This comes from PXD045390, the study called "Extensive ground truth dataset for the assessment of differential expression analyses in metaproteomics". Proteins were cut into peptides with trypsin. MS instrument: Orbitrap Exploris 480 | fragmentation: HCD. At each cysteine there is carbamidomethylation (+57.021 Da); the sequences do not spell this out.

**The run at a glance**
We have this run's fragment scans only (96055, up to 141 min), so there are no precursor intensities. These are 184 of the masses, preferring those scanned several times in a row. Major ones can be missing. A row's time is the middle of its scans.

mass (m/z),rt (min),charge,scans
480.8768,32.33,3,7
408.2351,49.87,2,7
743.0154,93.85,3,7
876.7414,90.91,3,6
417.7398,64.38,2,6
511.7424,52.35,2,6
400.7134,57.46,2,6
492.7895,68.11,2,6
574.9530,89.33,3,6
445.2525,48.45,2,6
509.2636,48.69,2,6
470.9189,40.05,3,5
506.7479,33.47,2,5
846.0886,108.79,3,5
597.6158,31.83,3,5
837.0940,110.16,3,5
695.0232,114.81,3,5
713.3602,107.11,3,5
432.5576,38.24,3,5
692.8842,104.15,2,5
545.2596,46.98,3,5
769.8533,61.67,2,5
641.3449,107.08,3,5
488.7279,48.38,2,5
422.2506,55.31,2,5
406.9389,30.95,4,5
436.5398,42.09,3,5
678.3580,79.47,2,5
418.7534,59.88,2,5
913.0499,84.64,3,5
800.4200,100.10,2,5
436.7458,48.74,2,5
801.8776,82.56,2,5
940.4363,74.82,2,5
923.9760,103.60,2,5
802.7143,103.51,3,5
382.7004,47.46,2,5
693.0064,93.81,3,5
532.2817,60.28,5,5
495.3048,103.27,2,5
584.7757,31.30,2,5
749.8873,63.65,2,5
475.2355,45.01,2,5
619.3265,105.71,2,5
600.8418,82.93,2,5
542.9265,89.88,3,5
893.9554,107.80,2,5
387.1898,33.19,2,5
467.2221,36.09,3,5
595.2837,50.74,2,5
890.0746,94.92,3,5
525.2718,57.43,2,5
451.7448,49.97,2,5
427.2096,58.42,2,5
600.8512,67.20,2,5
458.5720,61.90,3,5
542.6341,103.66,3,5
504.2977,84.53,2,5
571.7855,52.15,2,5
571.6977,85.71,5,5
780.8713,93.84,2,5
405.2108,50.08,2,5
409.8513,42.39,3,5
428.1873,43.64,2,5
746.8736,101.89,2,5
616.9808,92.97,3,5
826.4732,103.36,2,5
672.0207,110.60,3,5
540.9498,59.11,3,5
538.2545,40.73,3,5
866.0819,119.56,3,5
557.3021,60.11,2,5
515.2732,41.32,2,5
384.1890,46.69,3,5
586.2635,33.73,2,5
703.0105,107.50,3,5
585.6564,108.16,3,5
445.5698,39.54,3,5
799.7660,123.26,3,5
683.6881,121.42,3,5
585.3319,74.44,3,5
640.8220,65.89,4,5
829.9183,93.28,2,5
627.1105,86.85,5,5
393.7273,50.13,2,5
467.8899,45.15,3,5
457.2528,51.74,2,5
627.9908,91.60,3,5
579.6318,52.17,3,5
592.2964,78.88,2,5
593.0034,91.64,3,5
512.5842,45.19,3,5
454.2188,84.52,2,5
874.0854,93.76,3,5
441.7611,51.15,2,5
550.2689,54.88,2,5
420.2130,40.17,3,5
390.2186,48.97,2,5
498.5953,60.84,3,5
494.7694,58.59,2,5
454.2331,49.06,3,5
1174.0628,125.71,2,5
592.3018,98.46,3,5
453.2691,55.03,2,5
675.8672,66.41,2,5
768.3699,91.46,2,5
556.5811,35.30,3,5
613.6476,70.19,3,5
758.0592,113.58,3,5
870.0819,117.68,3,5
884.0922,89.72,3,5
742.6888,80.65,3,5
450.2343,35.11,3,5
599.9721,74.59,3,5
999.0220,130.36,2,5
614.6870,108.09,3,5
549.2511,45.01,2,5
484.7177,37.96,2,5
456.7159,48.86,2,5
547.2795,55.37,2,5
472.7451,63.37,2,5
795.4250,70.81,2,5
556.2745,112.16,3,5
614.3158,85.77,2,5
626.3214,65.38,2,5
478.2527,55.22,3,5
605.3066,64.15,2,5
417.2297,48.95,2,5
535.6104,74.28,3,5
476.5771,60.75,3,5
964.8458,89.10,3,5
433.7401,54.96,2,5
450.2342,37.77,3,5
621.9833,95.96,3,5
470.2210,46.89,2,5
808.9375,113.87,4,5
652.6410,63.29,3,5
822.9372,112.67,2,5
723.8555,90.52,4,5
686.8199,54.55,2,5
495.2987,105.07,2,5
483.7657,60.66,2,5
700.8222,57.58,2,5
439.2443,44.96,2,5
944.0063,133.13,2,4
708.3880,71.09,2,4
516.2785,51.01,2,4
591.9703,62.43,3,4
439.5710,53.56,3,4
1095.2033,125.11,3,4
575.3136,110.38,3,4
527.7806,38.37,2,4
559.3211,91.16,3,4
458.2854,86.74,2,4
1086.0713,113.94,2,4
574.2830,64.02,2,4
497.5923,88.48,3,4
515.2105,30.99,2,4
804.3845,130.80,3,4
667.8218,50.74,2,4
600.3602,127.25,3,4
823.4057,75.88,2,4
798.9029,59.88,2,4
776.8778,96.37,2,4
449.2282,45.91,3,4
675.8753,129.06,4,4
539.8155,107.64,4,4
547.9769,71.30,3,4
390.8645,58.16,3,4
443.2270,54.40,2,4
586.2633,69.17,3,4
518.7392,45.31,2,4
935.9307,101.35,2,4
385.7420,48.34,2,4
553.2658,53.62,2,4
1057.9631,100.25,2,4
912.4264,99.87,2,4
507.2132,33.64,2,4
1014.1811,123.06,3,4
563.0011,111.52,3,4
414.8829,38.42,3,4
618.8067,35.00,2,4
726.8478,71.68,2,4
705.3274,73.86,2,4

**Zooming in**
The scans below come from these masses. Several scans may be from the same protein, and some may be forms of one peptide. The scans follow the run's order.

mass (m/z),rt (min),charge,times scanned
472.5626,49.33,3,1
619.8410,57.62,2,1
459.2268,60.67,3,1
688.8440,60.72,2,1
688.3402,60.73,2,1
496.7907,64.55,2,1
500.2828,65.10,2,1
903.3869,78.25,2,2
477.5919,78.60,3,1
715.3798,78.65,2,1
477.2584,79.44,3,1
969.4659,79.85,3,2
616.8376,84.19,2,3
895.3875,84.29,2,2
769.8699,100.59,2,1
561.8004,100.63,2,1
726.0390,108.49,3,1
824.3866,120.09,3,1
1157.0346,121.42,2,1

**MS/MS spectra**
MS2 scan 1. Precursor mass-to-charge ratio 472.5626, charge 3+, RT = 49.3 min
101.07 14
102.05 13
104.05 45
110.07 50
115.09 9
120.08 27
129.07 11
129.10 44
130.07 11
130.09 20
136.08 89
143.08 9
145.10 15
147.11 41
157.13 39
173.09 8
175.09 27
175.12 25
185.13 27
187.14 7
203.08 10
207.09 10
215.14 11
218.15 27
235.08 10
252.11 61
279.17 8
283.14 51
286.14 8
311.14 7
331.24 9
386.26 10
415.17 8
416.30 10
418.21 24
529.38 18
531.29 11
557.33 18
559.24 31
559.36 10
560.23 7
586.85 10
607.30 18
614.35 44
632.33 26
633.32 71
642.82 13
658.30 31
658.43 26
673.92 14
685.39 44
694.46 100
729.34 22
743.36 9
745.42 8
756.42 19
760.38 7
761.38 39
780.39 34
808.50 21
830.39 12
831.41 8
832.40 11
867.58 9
Suggested sequence: MASGAGHDTAWIAK
Estimated probability: 90%
Source protein: N-carbamoyl-L-amino acid hydrolase (amaB, Q1MME4, Rhizobium johnstonii)
Peaks accounted for: y1 +K = 147.11; y2 +A = 218.15; y12^2 = 607.30; y13^2 +A = 642.82; b2 +MA = 203.08; y1-H2O = 129.10; y1-NH3 = 130.09; a2 = 175.09; Imm-M = 104.05; Imm-H = 110.07
Looks chimeric with: DKDAEVAAGPEIAK (3+, m/z 471.91): y5 = 557.33; b5 = 559.24; y6 = 614.35; b6 = 658.30; y7 = 685.39; b7 = 729.34; y8 = 756.42

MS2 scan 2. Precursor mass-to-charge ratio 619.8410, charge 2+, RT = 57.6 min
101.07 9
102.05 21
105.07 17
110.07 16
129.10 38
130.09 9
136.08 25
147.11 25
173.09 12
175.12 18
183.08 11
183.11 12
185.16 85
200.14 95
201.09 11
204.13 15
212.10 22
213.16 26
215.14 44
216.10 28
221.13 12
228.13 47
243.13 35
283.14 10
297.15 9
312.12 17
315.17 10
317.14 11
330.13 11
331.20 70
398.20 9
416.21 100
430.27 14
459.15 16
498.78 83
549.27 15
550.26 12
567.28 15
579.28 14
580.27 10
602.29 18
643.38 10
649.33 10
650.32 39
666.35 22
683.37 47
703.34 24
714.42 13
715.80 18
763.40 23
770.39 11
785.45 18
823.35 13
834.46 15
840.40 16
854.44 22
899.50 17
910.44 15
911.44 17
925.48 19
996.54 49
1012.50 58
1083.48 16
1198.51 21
Suggested sequence: IEPNAANVVPSK
Estimated probability: 99%
Source protein: N-carbamoyl-L-amino acid hydrolase (amaB, Q1MME4, Rhizobium johnstonii)
Peaks accounted for: y1 +K = 147.11; y3 +PS = 331.20; y4 +V = 430.27; y6 +NV = 643.38; y7 +A = 714.42; y8 +A = 785.45; y9 +N = 899.50; y10 +P = 996.54; y10^2 = 498.78; b2 +IE = 243.13; y1-H2O = 129.10; y1-NH3 = 130.09; b6-NH3 = 579.28; a2 = 215.14; int. PNA = 283.14; Imm-E = 102.05
Looks chimeric with: VLSQTMDGDAHTYTYR (3+, m/z 619.95): y1 = 175.12; b2 = 213.16; y4 = 602.29; y5 = 703.34; y6 = 840.40; y7 = 911.44; y9 = 1083.48; y10 = 1198.51

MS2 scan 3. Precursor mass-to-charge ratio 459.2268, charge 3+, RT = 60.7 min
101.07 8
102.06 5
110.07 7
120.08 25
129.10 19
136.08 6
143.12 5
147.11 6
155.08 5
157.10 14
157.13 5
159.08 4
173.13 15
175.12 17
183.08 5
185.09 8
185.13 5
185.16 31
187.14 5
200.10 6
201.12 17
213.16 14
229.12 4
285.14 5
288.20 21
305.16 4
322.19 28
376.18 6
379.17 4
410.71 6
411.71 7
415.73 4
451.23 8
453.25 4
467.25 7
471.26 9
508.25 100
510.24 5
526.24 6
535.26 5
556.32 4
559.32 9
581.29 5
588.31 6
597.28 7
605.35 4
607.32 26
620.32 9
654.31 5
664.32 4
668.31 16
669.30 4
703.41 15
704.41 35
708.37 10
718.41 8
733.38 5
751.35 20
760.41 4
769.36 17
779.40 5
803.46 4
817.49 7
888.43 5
Suggested sequence: SPGHFAATVGEFR
Estimated probability: 90%
Source protein: N-carbamoyl-L-amino acid hydrolase (amaB, Q1MME4, Rhizobium johnstonii)
Peaks accounted for: y1 +R = 175.12; y2 +F = 322.19; y3 +E = 451.23; y4 +G = 508.25; y5 +V = 607.32; y6 +T = 708.37; y7 +A = 779.40; b2 +SP = 185.09; b4 +GH = 379.17; b5 +F = 526.24; b6 +A = 597.28; b7 +A = 668.31; b8 +T = 769.36; b8-H2O = 751.35; b8-H2O^2 = 376.18; a2 = 157.10; int. PG = 155.08; int. TV-CO = 173.13; int. TV = 201.12; int. PGHFA = 510.24; int. PGHFAA = 581.29; Imm-E = 102.06; Imm-H = 110.07; Imm-F = 120.08

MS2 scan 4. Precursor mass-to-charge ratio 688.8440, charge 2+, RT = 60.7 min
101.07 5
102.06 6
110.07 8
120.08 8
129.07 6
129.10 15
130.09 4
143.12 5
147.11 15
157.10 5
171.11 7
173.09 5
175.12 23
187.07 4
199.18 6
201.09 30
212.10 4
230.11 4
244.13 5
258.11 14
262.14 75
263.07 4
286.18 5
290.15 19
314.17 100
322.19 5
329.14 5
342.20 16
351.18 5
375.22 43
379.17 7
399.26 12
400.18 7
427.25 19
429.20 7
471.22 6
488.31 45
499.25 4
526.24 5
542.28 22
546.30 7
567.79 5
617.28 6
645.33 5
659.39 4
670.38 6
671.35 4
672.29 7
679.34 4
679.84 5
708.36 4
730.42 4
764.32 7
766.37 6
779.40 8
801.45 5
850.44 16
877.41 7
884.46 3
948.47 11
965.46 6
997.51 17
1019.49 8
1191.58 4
Suggested sequence: SPGHFAATVGEFR isolated at M+1
Estimated probability: 99%
Source protein: N-carbamoyl-L-amino acid hydrolase (amaB, Q1MME4, Rhizobium johnstonii)
Peaks accounted for: y1 +R = 175.12; y2 +F = 322.19; y6 = 708.36; y7 +A = 779.40; y8 +A = 850.44; y9 +F = 997.51; y10^2 +H = 567.79; y11 +G = 1191.58; b4 = 379.17; b5 +F = 526.24; a2 = 157.10; a4 = 351.18; precursor-H2O^2 = 679.34; Imm-E = 102.06; Imm-H = 110.07; Imm-F = 120.08; precursor-H2O^2 13C = 679.84

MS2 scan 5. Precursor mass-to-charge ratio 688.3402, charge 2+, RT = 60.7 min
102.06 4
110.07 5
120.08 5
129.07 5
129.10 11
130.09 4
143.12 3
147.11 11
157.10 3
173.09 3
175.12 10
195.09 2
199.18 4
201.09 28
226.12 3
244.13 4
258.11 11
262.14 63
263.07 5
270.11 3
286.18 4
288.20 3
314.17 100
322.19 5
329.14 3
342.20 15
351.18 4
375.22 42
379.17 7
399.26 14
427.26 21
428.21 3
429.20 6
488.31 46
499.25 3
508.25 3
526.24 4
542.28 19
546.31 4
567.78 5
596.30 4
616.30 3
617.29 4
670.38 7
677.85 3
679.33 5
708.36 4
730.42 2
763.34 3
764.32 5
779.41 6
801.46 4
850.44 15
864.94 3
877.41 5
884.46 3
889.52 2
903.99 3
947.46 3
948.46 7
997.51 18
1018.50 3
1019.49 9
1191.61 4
Same neutral mass as scan 3, at another charge and at about the same time. The peaks in common include that scan's b4, b5, y1, y2, y4, y6 and y7.
Suggested sequence: SPGHFAATVGEFR
Estimated probability: 99%
Source protein: N-carbamoyl-L-amino acid hydrolase (amaB, Q1MME4, Rhizobium johnstonii)
Peaks accounted for: y1 +R = 175.12; y2 +F = 322.19; y4 +GE = 508.25; y6 +TV = 708.36; y7 +A = 779.41; y8 +A = 850.44; y9 +F = 997.51; y9^2 = 499.25; y10^2 +H = 567.78; y11 +G = 1191.61; y11^2 = 596.30; b4 = 379.17; b5 +F = 526.24; a2 = 157.10; a4 = 351.18; precursor-H2O^2 = 679.33; Imm-E = 102.06; Imm-H = 110.07; Imm-F = 120.08

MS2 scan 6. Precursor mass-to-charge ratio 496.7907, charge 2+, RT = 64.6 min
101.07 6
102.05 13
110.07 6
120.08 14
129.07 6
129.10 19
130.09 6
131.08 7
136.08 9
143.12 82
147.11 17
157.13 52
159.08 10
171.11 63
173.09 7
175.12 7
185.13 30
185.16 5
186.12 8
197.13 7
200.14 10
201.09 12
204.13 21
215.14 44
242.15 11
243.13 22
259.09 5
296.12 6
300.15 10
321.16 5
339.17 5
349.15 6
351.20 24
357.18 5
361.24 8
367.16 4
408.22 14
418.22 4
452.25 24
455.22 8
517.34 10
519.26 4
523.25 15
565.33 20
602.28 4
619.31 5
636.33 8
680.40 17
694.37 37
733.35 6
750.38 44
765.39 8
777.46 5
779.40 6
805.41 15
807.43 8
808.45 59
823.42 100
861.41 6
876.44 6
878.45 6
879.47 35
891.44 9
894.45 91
Suggested sequence: LAGAYGVTIK
Estimated probability: 99%
Source protein: N-carbamoyl-L-amino acid hydrolase (amaB, Q1MME4, Rhizobium johnstonii)
Peaks accounted for: y1 +K = 147.11; y3 +TI = 361.24; y6 +YGV = 680.40; y8 +GA = 808.45; b2 +LA = 185.13; b3 +G = 242.15; y1-H2O = 129.10; y1-NH3 = 130.09; a2 = 157.13; Imm-Y = 136.08
Looks chimeric with: VAEELTFGK (2+, m/z 497.27): b2 = 171.11; y2 = 204.13; b3 = 300.15; y3 = 351.20; y4 = 452.25; y5 = 565.33; y6 = 694.37; y7 = 823.42; y8 = 894.45

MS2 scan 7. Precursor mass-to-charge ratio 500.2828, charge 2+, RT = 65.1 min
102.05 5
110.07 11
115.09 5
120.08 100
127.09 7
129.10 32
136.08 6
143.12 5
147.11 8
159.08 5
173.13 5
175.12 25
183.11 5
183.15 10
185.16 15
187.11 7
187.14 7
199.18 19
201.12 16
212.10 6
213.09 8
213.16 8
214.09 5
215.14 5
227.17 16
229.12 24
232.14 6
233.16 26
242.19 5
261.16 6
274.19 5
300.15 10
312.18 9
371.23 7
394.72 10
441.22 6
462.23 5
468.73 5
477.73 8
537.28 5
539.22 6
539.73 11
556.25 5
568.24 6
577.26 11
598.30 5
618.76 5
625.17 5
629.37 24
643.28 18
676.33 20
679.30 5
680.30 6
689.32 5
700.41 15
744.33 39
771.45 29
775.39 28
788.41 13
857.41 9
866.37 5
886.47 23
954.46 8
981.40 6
Suggested sequence: IDAAGNLIGR
Estimated probability: 99%
Source protein: N-carbamoyl-L-amino acid hydrolase (amaB, Q1MME4, Rhizobium johnstonii)
Peaks accounted for: y1 +R = 175.12; y2 +G = 232.14; y6 = 629.37; y7 +A = 700.41; y8 +A = 771.45; y9 +D = 886.47; b2 +ID = 229.12; b3 +A = 300.15; a2 = 201.12
Looks chimeric with: LKEPNFSDNPLTSDEHR (4+, m/z 500.49): b2 = 242.19; y2 = 312.18; b3 = 371.23; y3 = 441.22; y4 = 556.25; y5 = 643.28; y6 = 744.33; y7 = 857.41; y8 = 954.46

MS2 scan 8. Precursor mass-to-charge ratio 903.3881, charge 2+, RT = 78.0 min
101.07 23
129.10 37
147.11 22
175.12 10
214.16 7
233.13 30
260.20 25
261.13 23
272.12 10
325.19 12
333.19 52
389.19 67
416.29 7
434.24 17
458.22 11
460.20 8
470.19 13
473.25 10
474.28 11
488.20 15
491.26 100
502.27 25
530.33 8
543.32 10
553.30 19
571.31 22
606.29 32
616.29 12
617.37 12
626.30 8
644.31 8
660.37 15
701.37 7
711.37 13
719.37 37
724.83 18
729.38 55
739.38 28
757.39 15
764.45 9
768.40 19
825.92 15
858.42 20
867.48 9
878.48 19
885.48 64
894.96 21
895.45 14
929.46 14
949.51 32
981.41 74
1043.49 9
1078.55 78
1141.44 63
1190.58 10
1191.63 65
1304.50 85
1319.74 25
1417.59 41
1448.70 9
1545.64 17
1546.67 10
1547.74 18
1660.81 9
Suggested sequence: M(+15.99)LQIYCPYCQEER
Estimated probability: 99%
Source protein: Sarcosine oxidase delta subunit (soxD1, Q1MBS0, Rhizobium johnstonii)
Peaks accounted for: y1 +R = 175.12; y7 = 981.41; y8 +C = 1141.44; y9 +Y = 1304.50; y10 +I = 1417.59; y11 +Q = 1545.64; b2 +M(+15.99)L = 261.13; b3 +Q = 389.19; b4 +I = 502.27; b3-CH4SO = 325.19; a2 = 233.13; a4 = 474.28; Imm-Q = 101.07
Looks chimeric with: GVDSEKIEANFSNGVLK (2+, m/z 903.97): y1 = 147.11; y2 = 260.20; b3 = 272.12; y4 = 416.29; b5 = 488.20; y5 = 530.33; b6 = 616.29; y6 = 617.37; b7 = 729.38; b8 = 858.42; y8 = 878.48; b9 = 929.46; y9 = 949.51; y10 = 1078.55; y11 = 1191.63; y12 = 1319.74; b15 = 1547.74; b16 = 1660.81

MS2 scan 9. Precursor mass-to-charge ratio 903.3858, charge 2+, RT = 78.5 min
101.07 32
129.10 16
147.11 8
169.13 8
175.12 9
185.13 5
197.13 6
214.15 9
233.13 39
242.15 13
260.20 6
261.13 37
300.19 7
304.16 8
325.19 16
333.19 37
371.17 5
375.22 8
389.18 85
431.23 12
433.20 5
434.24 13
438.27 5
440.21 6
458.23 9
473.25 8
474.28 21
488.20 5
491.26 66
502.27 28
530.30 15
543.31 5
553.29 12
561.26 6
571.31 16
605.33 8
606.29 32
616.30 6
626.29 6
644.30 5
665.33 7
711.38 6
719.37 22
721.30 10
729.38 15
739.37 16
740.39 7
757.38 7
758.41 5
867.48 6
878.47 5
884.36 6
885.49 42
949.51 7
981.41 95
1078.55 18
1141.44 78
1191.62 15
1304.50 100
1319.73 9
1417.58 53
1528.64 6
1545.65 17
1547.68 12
The same precursor as scan 8 and at about the same time. The peaks in common include that scan's b3, b4, y1, y7, y8, y9, y10 and y11.
Suggested sequence: M(+15.99)LQIYCPYCQEER
Estimated probability: 99%
Source protein: Sarcosine oxidase delta subunit (soxD1, Q1MBS0, Rhizobium johnstonii)
Peaks accounted for: y1 +R = 175.12; y2 +E = 304.16; y3 +E = 433.20; y4 +Q = 561.26; y5 +C = 721.30; y6 +Y = 884.36; y7 +P = 981.41; y8 +C = 1141.44; y9 +Y = 1304.50; y10 +I = 1417.58; y11 +Q = 1545.65; b2 +M(+15.99)L = 261.13; b3 +Q = 389.18; b4 +I = 502.27; b5 +Y = 665.33; b2-CH4SO = 197.13; b3-CH4SO = 325.19; b3-H2O = 371.17; b4-CH4SO = 438.27; a2 = 233.13; a4 = 474.28; int. LQ-CO = 214.15; int. LQ = 242.15; Imm-Q = 101.07

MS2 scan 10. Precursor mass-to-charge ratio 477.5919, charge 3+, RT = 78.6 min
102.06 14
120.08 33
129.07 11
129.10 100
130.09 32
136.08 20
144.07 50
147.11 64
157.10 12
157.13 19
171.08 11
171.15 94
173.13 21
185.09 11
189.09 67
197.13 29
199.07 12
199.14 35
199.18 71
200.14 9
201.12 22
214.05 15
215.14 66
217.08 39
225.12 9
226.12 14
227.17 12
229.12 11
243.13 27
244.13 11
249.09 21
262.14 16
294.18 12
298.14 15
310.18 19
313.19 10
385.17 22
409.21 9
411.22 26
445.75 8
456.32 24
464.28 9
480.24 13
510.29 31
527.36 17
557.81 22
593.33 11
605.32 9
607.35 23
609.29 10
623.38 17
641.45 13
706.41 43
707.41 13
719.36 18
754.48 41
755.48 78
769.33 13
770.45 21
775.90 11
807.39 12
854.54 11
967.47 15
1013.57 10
Suggested sequence: DTVTDKFIVTYK isolated at M+1
Estimated probability: 99%
Source protein: Sarcosine oxidase delta subunit (soxD1, Q1MBS0, Rhizobium johnstonii)
Peaks accounted for: y1 +K = 147.11; y2 +Y = 310.18; y3 +T = 411.22; y4 +V = 510.29; y5 +I = 623.38; y6 +F = 770.45; y8 +DK = 1013.57; y9^2 +T = 557.81; y10^2 +V = 607.35; b2 +DT = 217.08; b7 = 807.39; y1-H2O = 129.10; y1-NH3 = 130.09; b2-H2O = 199.07; b3-H2O = 298.14; a2 = 189.09; Imm-F = 120.08; Imm-Y = 136.08

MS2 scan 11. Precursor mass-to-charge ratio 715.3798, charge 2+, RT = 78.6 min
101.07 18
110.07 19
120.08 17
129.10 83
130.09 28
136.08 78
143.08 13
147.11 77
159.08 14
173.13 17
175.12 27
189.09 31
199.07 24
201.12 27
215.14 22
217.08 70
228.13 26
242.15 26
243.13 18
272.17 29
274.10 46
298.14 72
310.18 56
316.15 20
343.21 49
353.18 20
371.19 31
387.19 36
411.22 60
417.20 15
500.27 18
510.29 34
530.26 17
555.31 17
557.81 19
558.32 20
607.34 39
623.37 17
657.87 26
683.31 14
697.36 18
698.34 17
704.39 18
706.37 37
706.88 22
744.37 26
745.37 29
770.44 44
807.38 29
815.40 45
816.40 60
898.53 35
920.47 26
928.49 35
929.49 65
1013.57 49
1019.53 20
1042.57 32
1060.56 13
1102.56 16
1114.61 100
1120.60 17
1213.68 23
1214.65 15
Suggested sequence: DTVTDKFIVTYK
Estimated probability: 99%
Source protein: Sarcosine oxidase delta subunit (soxD1, Q1MBS0, Rhizobium johnstonii)
Peaks accounted for: y1 +K = 147.11; y2 +Y = 310.18; y3 +T = 411.22; y4 +V = 510.29; y5 +I = 623.37; y6 +F = 770.44; y7 +K = 898.53; y8 +D = 1013.57; y9 +T = 1114.61; y9^2 = 557.81; y10 +V = 1213.68; y10^2 = 607.34; y11^2 +T = 657.87; b2 +DT = 217.08; b3 +V = 316.15; b4 +T = 417.20; b7 +DKF = 807.38; b8 +I = 920.47; b9 +V = 1019.53; b10 +T = 1120.60; y1-H2O = 129.10; y1-NH3 = 130.09; b2-H2O = 199.07; b3-H2O = 298.14; a2 = 189.09; precursor-H2O^2 = 706.37; int. TV-CO = 173.13; int. TV = 201.12; Imm-F = 120.08; Imm-Y = 136.08

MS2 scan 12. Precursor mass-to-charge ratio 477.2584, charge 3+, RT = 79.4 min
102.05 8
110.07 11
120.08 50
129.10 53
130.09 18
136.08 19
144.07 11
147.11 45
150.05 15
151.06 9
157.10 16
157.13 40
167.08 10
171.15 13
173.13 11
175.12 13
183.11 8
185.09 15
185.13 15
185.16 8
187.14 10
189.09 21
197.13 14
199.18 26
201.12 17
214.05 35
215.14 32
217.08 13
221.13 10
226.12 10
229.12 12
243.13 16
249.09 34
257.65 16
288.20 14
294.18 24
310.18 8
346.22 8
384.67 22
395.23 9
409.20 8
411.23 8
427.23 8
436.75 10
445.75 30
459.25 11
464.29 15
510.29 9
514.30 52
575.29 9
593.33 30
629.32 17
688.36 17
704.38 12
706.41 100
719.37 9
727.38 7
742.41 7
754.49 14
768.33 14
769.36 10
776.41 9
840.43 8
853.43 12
The same neutral mass as scan 11, at another charge. The peaks in common include that scan's b2, y1, y2, y3 and y4.
Suggested sequence: DTVTDKFIVTYK
Estimated probability: 90%
Source protein: Sarcosine oxidase delta subunit (soxD1, Q1MBS0, Rhizobium johnstonii)
Peaks accounted for: y1 +K = 147.11; y2 +Y = 310.18; y3 +T = 411.23; y4 +V = 510.29; b2 +DT = 217.08; y1-H2O = 129.10; y1-NH3 = 130.09; a2 = 189.09; Imm-F = 120.08; Imm-Y = 136.08

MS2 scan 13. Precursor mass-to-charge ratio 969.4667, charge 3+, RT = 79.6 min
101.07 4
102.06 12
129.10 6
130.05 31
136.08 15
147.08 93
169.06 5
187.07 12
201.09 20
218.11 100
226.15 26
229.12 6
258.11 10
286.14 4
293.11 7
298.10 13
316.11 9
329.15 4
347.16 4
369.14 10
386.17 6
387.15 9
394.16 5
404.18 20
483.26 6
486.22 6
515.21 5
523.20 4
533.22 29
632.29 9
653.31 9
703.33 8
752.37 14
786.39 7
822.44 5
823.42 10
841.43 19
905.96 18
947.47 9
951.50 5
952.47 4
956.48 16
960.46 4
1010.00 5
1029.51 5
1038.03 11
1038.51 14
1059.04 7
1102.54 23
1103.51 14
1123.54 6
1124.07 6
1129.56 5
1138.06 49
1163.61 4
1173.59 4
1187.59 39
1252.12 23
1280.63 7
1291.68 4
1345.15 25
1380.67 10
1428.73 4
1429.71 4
Suggested sequence: AGEPKPEIGAAAAQHGPVETYEAVEGEAQ
Estimated probability: 99%
Source protein: Sarcosine oxidase delta subunit (soxD1, Q1MBS0, Rhizobium johnstonii)
Peaks accounted for: y1 +Q = 147.08; y2 +A = 218.11; y3 +E = 347.16; y4 +G = 404.18; y5 +E = 533.22; y6 +V = 632.29; y7 +A = 703.33; b3 +AGE = 258.11; b5 +PK = 483.26; b8 +PEI = 822.44; b13 = 1163.61; b14 +Q = 1291.68; b15 +H = 1428.73; b18^2 +GPV = 841.43; b19^2 +E = 905.96; b20^2 +T = 956.48; b21^2 +Y = 1038.03; b22^2 +E = 1102.54; b23^2 +A = 1138.06; b24^2 +V = 1187.59; b25^2 +E = 1252.12; b26^2 +G = 1280.63; b27^2 +E = 1345.15; b28^2 +A = 1380.67; y1-NH3 = 130.05; y2-NH3 = 201.09; y3-H2O = 329.15; y4-H2O = 386.17; y4-NH3 = 387.15; y5-H2O = 515.21; b20-H2O^2 = 947.47; b21-NH3^2 = 1029.51; a2 = 101.07; int. GE-H2O = 169.06; int. GE = 187.07; int. PK = 226.15; int. VE = 229.12; int. VEG = 286.14; int. YE = 293.11; int. EGE-H2O = 298.10; int. EGE = 316.11; int. ETY = 394.16; Imm-E = 102.06; Imm-Y = 136.08

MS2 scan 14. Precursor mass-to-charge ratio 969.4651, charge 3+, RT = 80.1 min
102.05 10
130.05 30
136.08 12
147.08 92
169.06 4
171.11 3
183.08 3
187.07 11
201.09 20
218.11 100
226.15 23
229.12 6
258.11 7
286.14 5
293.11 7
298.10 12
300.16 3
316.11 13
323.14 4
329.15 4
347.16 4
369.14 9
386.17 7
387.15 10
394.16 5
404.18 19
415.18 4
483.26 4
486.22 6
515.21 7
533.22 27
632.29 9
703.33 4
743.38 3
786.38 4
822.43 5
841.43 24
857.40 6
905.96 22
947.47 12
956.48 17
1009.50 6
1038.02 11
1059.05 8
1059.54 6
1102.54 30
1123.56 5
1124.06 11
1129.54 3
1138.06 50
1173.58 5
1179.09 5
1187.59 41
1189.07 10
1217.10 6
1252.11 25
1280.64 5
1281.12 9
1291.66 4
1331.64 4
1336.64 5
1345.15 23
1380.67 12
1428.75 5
The same precursor as scan 13 and at about the same time. Shared peaks include that scan's b28^2, y1, y2, y3, y4, y5, y6 and y7.
Suggested sequence: AGEPKPEIGAAAAQHGPVETYEAVEGEAQ
Estimated probability: 99%
Source protein: Sarcosine oxidase delta subunit (soxD1, Q1MBS0, Rhizobium johnstonii)
Peaks accounted for: y1 +Q = 147.08; y2 +A = 218.11; y3 +E = 347.16; y4 +G = 404.18; y5 +E = 533.22; y6 +V = 632.29; y7 +A = 703.33; b3 +AGE = 258.11; b5 +PK = 483.26; b8 +PEI = 822.43; b14 = 1291.66; b15 +H = 1428.75; b16^2 +G = 743.38; b18^2 +PV = 841.43; b19^2 +E = 905.96; b20^2 +T = 956.48; b21^2 +Y = 1038.02; b22^2 +E = 1102.54; b23^2 +A = 1138.06; b24^2 +V = 1187.59; b25^2 +E = 1252.11; b26^2 +G = 1280.64; b27^2 +E = 1345.15; b28^2 +A = 1380.67; y1-NH3 = 130.05; y2-NH3 = 201.09; y3-H2O = 329.15; y4-H2O = 386.17; y4-NH3 = 387.15; y5-H2O = 515.21; b20-H2O^2 = 947.47; b23-NH3^2 = 1129.54; b24-NH3^2 = 1179.09; b27-NH3^2 = 1336.64; int. GE-H2O = 169.06; int. IG = 171.11; int. GE = 187.07; int. PK = 226.15; int. VE = 229.12; int. VEG = 286.14; int. YE = 293.11; int. EGE-H2O = 298.10; int. EIG = 300.16; int. EGE = 316.11; int. VEGE = 415.18; Imm-E = 102.05; Imm-Y = 136.08

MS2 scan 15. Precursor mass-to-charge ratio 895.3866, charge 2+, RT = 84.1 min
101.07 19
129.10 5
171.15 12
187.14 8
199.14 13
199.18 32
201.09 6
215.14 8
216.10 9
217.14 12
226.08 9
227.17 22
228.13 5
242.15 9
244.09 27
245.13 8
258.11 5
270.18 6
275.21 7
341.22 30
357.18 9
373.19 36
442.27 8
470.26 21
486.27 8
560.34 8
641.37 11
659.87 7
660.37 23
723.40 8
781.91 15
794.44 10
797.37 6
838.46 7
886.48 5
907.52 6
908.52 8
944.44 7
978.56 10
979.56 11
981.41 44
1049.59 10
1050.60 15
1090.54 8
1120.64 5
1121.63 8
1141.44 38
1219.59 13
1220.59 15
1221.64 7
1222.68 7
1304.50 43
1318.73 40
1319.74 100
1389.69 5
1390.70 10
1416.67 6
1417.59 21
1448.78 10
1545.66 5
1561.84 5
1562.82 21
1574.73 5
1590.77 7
Relative to scan 9, this peptide measures about 16.00 Da lighter. Shared peaks include scan 9's y7, y8, y9, y10 and y11. Shifted by that mass: scan 9's b2 to 245.13, b3 to 373.19, b4 to 486.27.
Suggested sequence: MLQIYCPYCQEER
Estimated probability: 90%
Source protein: Sarcosine oxidase delta subunit (soxD1, Q1MBS0, Rhizobium johnstonii)
Peaks accounted for: y7 = 981.41; y8 +C = 1141.44; y9 +Y = 1304.50; y10 +I = 1417.59; y11 +Q = 1545.66; b2 +ML = 245.13; b3 +Q = 373.19; b4 +I = 486.27; a2 = 217.14; Imm-Q = 101.07

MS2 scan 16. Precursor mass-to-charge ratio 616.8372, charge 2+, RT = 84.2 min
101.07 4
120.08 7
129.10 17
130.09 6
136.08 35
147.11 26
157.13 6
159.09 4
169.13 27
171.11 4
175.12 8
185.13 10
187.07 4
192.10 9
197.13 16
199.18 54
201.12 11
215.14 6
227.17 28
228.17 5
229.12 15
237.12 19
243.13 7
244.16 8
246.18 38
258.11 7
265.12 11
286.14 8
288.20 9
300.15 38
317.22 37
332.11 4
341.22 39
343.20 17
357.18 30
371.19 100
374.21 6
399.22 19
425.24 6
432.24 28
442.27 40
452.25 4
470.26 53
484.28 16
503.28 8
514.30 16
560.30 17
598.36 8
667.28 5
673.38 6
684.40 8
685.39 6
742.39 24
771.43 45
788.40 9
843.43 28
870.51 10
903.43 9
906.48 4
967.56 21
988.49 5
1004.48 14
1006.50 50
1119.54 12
Suggested sequence: LLYTGGTWPPK
Estimated probability: 95%
Source protein: Cytochrome c oxidase subunit 3 (ctaE, Q1MKI2, Rhizobium johnstonii)
Peaks accounted for: y1 +K = 147.11; y2 +P = 244.16; y3 +P = 341.22; y7 = 742.39; y8 +T = 843.43; y9 +Y = 1006.50; y10^2 +L = 560.30; b2 +LL = 227.17; y1-H2O = 129.10; y1-NH3 = 130.09; y9-H2O = 988.49; a2 = 199.18; Imm-Y = 136.08; Imm-W = 159.09
Looks chimeric with: YTPVSGIPELR (2+, m/z 616.34): y1 = 175.12; b2 = 265.12; y2 = 288.20; y4 = 514.30; y6 = 684.40; y7 = 771.43; y8 = 870.51; y9 = 967.56

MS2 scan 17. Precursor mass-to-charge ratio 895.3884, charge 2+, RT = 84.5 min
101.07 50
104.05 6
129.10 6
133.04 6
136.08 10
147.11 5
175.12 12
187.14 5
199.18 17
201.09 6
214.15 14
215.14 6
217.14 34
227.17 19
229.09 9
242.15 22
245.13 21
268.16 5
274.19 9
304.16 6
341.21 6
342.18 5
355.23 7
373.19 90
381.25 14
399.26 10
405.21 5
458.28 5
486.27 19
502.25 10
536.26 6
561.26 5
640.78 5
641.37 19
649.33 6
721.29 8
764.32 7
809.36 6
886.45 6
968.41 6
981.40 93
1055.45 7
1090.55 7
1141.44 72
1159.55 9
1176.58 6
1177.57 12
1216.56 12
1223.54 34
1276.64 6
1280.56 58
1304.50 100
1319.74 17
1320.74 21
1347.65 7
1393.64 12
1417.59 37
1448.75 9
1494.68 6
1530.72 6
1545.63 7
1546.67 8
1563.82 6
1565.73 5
Same precursor as scan 15 and at about the same time. Shared peaks include scan 15's b2, b3, b4, y7, y8, y9, y10 and y11.
Suggested sequence: MLQIYCPYCQEER
Estimated probability: 99%
Source protein: Sarcosine oxidase delta subunit (soxD1, Q1MBS0, Rhizobium johnstonii)
Peaks accounted for: y1 +R = 175.12; y2 +E = 304.16; y4 +QE = 561.26; y5 +C = 721.29; y7 +PY = 981.40; y8 +C = 1141.44; y9 +Y = 1304.50; y10 +I = 1417.59; y11 +Q = 1545.63; b2 +ML = 245.13; b3 +Q = 373.19; b4 +I = 486.27; b5 +Y = 649.33; b6 +C = 809.36; y11-H2O^2 = 764.32; a2 = 217.14; a4 = 458.28; int. LQ-CO = 214.15; int. LQ = 242.15; int. LQI = 355.23; int. QIY = 405.21; Imm-Q = 101.07; Imm-M = 104.05; Imm-C(cam) = 133.04; Imm-Y = 136.08

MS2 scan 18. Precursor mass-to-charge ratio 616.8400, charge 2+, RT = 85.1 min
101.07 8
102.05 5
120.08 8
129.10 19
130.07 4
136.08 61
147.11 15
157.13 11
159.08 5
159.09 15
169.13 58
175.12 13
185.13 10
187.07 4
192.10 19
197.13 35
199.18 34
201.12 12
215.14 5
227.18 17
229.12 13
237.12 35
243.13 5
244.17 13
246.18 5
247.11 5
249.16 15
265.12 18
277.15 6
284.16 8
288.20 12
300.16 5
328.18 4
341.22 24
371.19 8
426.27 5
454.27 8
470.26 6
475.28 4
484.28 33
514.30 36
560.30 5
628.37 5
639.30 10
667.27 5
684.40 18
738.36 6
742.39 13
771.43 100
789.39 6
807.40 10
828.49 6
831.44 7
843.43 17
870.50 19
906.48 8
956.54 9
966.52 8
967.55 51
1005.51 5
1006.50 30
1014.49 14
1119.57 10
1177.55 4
The same precursor as scan 16. Recurring here: that scan's b2, y1, y2, y3, y7, y8, y9 and y10^2.
Suggested sequence: LLYTGGTWPPK
Estimated probability: 95%
Source protein: Cytochrome c oxidase subunit 3 (ctaE, Q1MKI2, Rhizobium johnstonii)
Peaks accounted for: y1 +K = 147.11; y2 +P = 244.17; y3 +P = 341.22; y7 = 742.39; y8 +T = 843.43; y9 +Y = 1006.50; y10 +L = 1119.57; y10^2 = 560.30; b2 +LL = 227.18; y1-H2O = 129.10; a2 = 199.18; Imm-Y = 136.08; Imm-W = 159.09
Looks chimeric with: YTPVSGIPELR (2+, m/z 616.34): y1 = 175.12; b2 = 265.12; y2 = 288.20; y4 = 514.30; y6 = 684.40; y7 = 771.43; y8 = 870.50; y9 = 967.55

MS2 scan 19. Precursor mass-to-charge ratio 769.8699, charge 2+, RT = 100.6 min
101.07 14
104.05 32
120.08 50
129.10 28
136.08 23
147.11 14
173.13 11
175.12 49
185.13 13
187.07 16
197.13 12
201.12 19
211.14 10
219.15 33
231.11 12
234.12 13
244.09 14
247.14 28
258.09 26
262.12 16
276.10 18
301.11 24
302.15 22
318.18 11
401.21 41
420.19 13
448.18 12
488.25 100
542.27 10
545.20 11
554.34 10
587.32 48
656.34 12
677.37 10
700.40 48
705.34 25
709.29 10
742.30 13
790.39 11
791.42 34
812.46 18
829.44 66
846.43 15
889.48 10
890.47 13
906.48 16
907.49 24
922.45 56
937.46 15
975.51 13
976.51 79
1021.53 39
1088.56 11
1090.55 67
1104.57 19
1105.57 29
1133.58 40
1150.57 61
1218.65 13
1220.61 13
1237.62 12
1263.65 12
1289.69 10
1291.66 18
Suggested sequence: GSMIEVMNQNFIR
Estimated probability: 90%
Source protein: Transmembrane component of ABC transporter protein (oppB, Q1MDE5, Rhizobium johnstonii)
Peaks accounted for: y1 +R = 175.12; y5 = 677.37; y6 +N = 791.42; y7 +M = 922.45; y8 +V = 1021.53; y9 +E = 1150.57; y10 +I = 1263.65; b3 +GSM = 276.10; b3-H2O = 258.09; Imm-Q = 101.07; Imm-M = 104.05; Imm-F = 120.08
Looks chimeric with: ADNFNFELVSPER (2+, m/z 769.36): b2 = 187.07; b3 = 301.11; y3 = 401.21; b4 = 448.18; y4 = 488.25; y5 = 587.32; y6 = 700.40; b6 = 709.29; y7 = 829.44; y8 = 976.51; y9 = 1090.55; y10 = 1237.62

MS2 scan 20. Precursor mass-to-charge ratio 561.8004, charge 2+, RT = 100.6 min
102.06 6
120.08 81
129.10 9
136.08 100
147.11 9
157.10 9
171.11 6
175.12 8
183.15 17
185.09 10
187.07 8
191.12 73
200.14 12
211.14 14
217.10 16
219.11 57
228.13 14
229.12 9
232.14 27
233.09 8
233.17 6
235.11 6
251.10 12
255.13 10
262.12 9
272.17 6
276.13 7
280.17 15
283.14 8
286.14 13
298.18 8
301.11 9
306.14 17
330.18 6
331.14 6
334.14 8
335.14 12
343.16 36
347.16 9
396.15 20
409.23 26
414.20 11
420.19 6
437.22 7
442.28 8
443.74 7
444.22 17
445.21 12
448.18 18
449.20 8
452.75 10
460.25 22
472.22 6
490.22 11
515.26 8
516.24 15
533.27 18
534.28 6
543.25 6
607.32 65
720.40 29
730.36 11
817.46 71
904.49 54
Suggested sequence: AFSPLFLDGR
Estimated probability: 65%
Alternative assignments: AFSPLFIDGR (35%)
Source protein: N-carbamoyl-L-amino acid hydrolase (amaB, Q1MME4, Rhizobium johnstonii)
Peaks accounted for (first sequence): y1 +R = 175.12; y2 +G = 232.14; y3 +D = 347.16; y4 +L = 460.25; y5 +F = 607.32; y6 +L = 720.40; y7 +P = 817.46; y7^2 = 409.23; y8 +S = 904.49; y8^2 = 452.75; b2 +AF = 219.11; b3 +S = 306.14; y8-H2O^2 = 443.74; a2 = 191.12; int. SP-CO = 157.10; int. PL-CO = 183.15; int. SP = 185.09; int. PL = 211.14; int. FS-H2O = 217.10; int. LD = 229.12; int. FS = 235.11; int. SPL-H2O = 280.17; int. LDG = 286.14; int. SPL = 298.18; Imm-F = 120.08

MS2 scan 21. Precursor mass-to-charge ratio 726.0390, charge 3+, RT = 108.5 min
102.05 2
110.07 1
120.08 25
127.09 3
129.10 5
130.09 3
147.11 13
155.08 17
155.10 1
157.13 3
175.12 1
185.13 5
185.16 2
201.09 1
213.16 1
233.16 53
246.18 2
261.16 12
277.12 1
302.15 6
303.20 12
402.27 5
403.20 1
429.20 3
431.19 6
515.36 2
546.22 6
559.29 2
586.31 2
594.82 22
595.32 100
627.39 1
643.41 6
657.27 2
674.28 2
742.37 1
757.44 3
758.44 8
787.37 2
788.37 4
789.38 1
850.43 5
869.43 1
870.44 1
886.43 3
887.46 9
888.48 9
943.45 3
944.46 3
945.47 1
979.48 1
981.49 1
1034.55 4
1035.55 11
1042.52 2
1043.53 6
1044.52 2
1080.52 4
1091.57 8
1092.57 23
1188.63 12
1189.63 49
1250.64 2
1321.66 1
Suggested sequence: IAEDIEALAGITEPGHPWTR
Estimated probability: 90%
Source protein: N-carbamoyl-L-amino acid hydrolase (amaB, Q1MME4, Rhizobium johnstonii)
Peaks accounted for: y1 +R = 175.12; y4 +PWT = 559.29; y7 +PGH = 850.43; y8 +E = 979.48; y9 +T = 1080.52; y11 +GI = 1250.64; y12 +A = 1321.66; b2 +IA = 185.13; b4 +ED = 429.20; b7 +IEA = 742.37; a2 = 157.13; Imm-E = 102.05; Imm-H = 110.07
Looks chimeric with: FIPGFEDQLVGVK (2+, m/z 724.89): y1 = 147.11; y2 = 246.18; b2 = 261.16; y3 = 303.20; y4 = 402.27; y5 = 515.36; y6 = 643.41; y7 = 758.44; y9 = 1034.55; y10 = 1091.57

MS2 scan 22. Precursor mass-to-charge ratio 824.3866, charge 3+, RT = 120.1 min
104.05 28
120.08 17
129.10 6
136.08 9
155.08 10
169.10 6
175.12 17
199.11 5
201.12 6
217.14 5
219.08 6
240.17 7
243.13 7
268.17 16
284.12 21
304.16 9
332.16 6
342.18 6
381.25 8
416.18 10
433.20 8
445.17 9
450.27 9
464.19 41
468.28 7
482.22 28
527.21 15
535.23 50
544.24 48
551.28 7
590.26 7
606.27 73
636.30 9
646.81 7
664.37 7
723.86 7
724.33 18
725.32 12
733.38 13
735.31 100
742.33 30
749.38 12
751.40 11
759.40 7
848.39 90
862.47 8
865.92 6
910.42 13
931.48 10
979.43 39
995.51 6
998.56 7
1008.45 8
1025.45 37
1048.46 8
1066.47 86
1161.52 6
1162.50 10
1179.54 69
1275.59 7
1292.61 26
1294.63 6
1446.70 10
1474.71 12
Suggested sequence: VSDNQPTPADPGLLSMLEAACER
Estimated probability: 99%
Source protein: N-carbamoyl-L-amino acid hydrolase (amaB, Q1MME4, Rhizobium johnstonii)
Peaks accounted for: y1 +R = 175.12; y2 +E = 304.16; y3 +C = 464.19; y4 +A = 535.23; y5 +A = 606.27; y6 +E = 735.31; y7 +L = 848.39; y8 +M = 979.43; y9 +S = 1066.47; y11^2 +LL = 646.81; y13 +PG = 1446.70; y13^2 = 723.86; b4 = 416.18; b5 +Q = 544.24; b7 +PT = 742.33; b9 +PA = 910.42; b10 +D = 1025.45; b12 +PG = 1179.54; b13 +L = 1292.61; y9-H2O = 1048.46; b2-H2O = 169.10; b3-H2O = 284.12; b5-NH3 = 527.21; b7-NH3 = 725.32; b12-H2O = 1161.52; b12-NH3 = 1162.50; b13-NH3 = 1275.59; b15-H2O = 1474.71; int. PG = 155.08; int. PT = 199.11; int. LS = 201.12; int. SM = 219.08; int. LE = 243.13; int. PGL = 268.17; int. LSM = 332.16; int. PGLL = 381.25; int. SDNQ = 445.17; int. PGLLS = 468.28; int. PTPAD = 482.22; int. PADPGL = 551.28; Imm-M = 104.05

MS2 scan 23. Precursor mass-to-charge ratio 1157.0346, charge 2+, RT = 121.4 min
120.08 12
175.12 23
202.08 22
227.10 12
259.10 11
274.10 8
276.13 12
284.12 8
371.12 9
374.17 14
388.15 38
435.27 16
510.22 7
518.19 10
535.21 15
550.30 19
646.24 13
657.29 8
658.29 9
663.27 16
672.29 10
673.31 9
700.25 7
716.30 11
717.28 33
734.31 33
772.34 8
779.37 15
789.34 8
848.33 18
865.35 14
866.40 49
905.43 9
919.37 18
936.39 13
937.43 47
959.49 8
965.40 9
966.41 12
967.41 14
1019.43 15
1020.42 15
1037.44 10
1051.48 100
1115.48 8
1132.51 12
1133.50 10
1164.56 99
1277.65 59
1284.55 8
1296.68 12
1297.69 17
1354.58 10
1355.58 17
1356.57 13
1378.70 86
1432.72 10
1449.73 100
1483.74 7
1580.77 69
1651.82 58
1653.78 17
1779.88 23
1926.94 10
Suggested sequence: none found

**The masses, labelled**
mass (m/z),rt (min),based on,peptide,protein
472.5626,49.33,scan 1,MASGAGHDTAWIAK,amaB
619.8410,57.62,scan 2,IEPNAANVVPSK,amaB
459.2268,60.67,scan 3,SPGHFAATVGEFR,amaB
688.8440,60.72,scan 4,SPGHFAATVGEFR isolated at M+1,amaB
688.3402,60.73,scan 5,SPGHFAATVGEFR,amaB
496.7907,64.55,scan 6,LAGAYGVTIK,amaB
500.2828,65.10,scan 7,IDAAGNLIGR,amaB
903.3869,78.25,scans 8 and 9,M(+15.99)LQIYCPYCQEER,soxD1
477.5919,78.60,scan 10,DTVTDKFIVTYK isolated at M+1,soxD1
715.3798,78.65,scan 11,DTVTDKFIVTYK,soxD1
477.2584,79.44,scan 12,DTVTDKFIVTYK,soxD1
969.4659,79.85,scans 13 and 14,AGEPKPEIGAAAAQHGPVETYEAVEGEAQ,soxD1
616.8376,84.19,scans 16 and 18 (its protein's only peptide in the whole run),LLYTGGTWPPK,ctaE (rests on one peptide)
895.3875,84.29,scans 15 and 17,MLQIYCPYCQEER,soxD1
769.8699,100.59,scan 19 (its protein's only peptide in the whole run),GSMIEVMNQNFIR,oppB (rests on one peptide)
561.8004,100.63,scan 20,AFSPLFLDGR (I or L uncertain),amaB
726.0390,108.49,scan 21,IAEDIEALAGITEPGHPWTR,amaB
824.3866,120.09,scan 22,VSDNQPTPADPGLLSMLEAACER,amaB
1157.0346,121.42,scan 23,unlabelled,-

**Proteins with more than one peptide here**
- Scans 1, 2, 3, 4, 5, 6, 7, 20, 21 and 22: 8 peptides of N-carbamoyl-L-amino acid hydrolase (amaB, Q1MME4, Rhizobium johnstonii). These scans cover residues 12-31, 33-42, 58-67, 259-283, 312-321, 326-348 and 356-369 of its 426 residues.
- Scans 8, 9, 10, 11, 12, 13, 14, 15 and 17: 3 peptides of Sarcosine oxidase delta subunit (soxD1, Q1MBS0, Rhizobium johnstonii). These scans cover residues 1-13 and 73-113 of its 113 residues.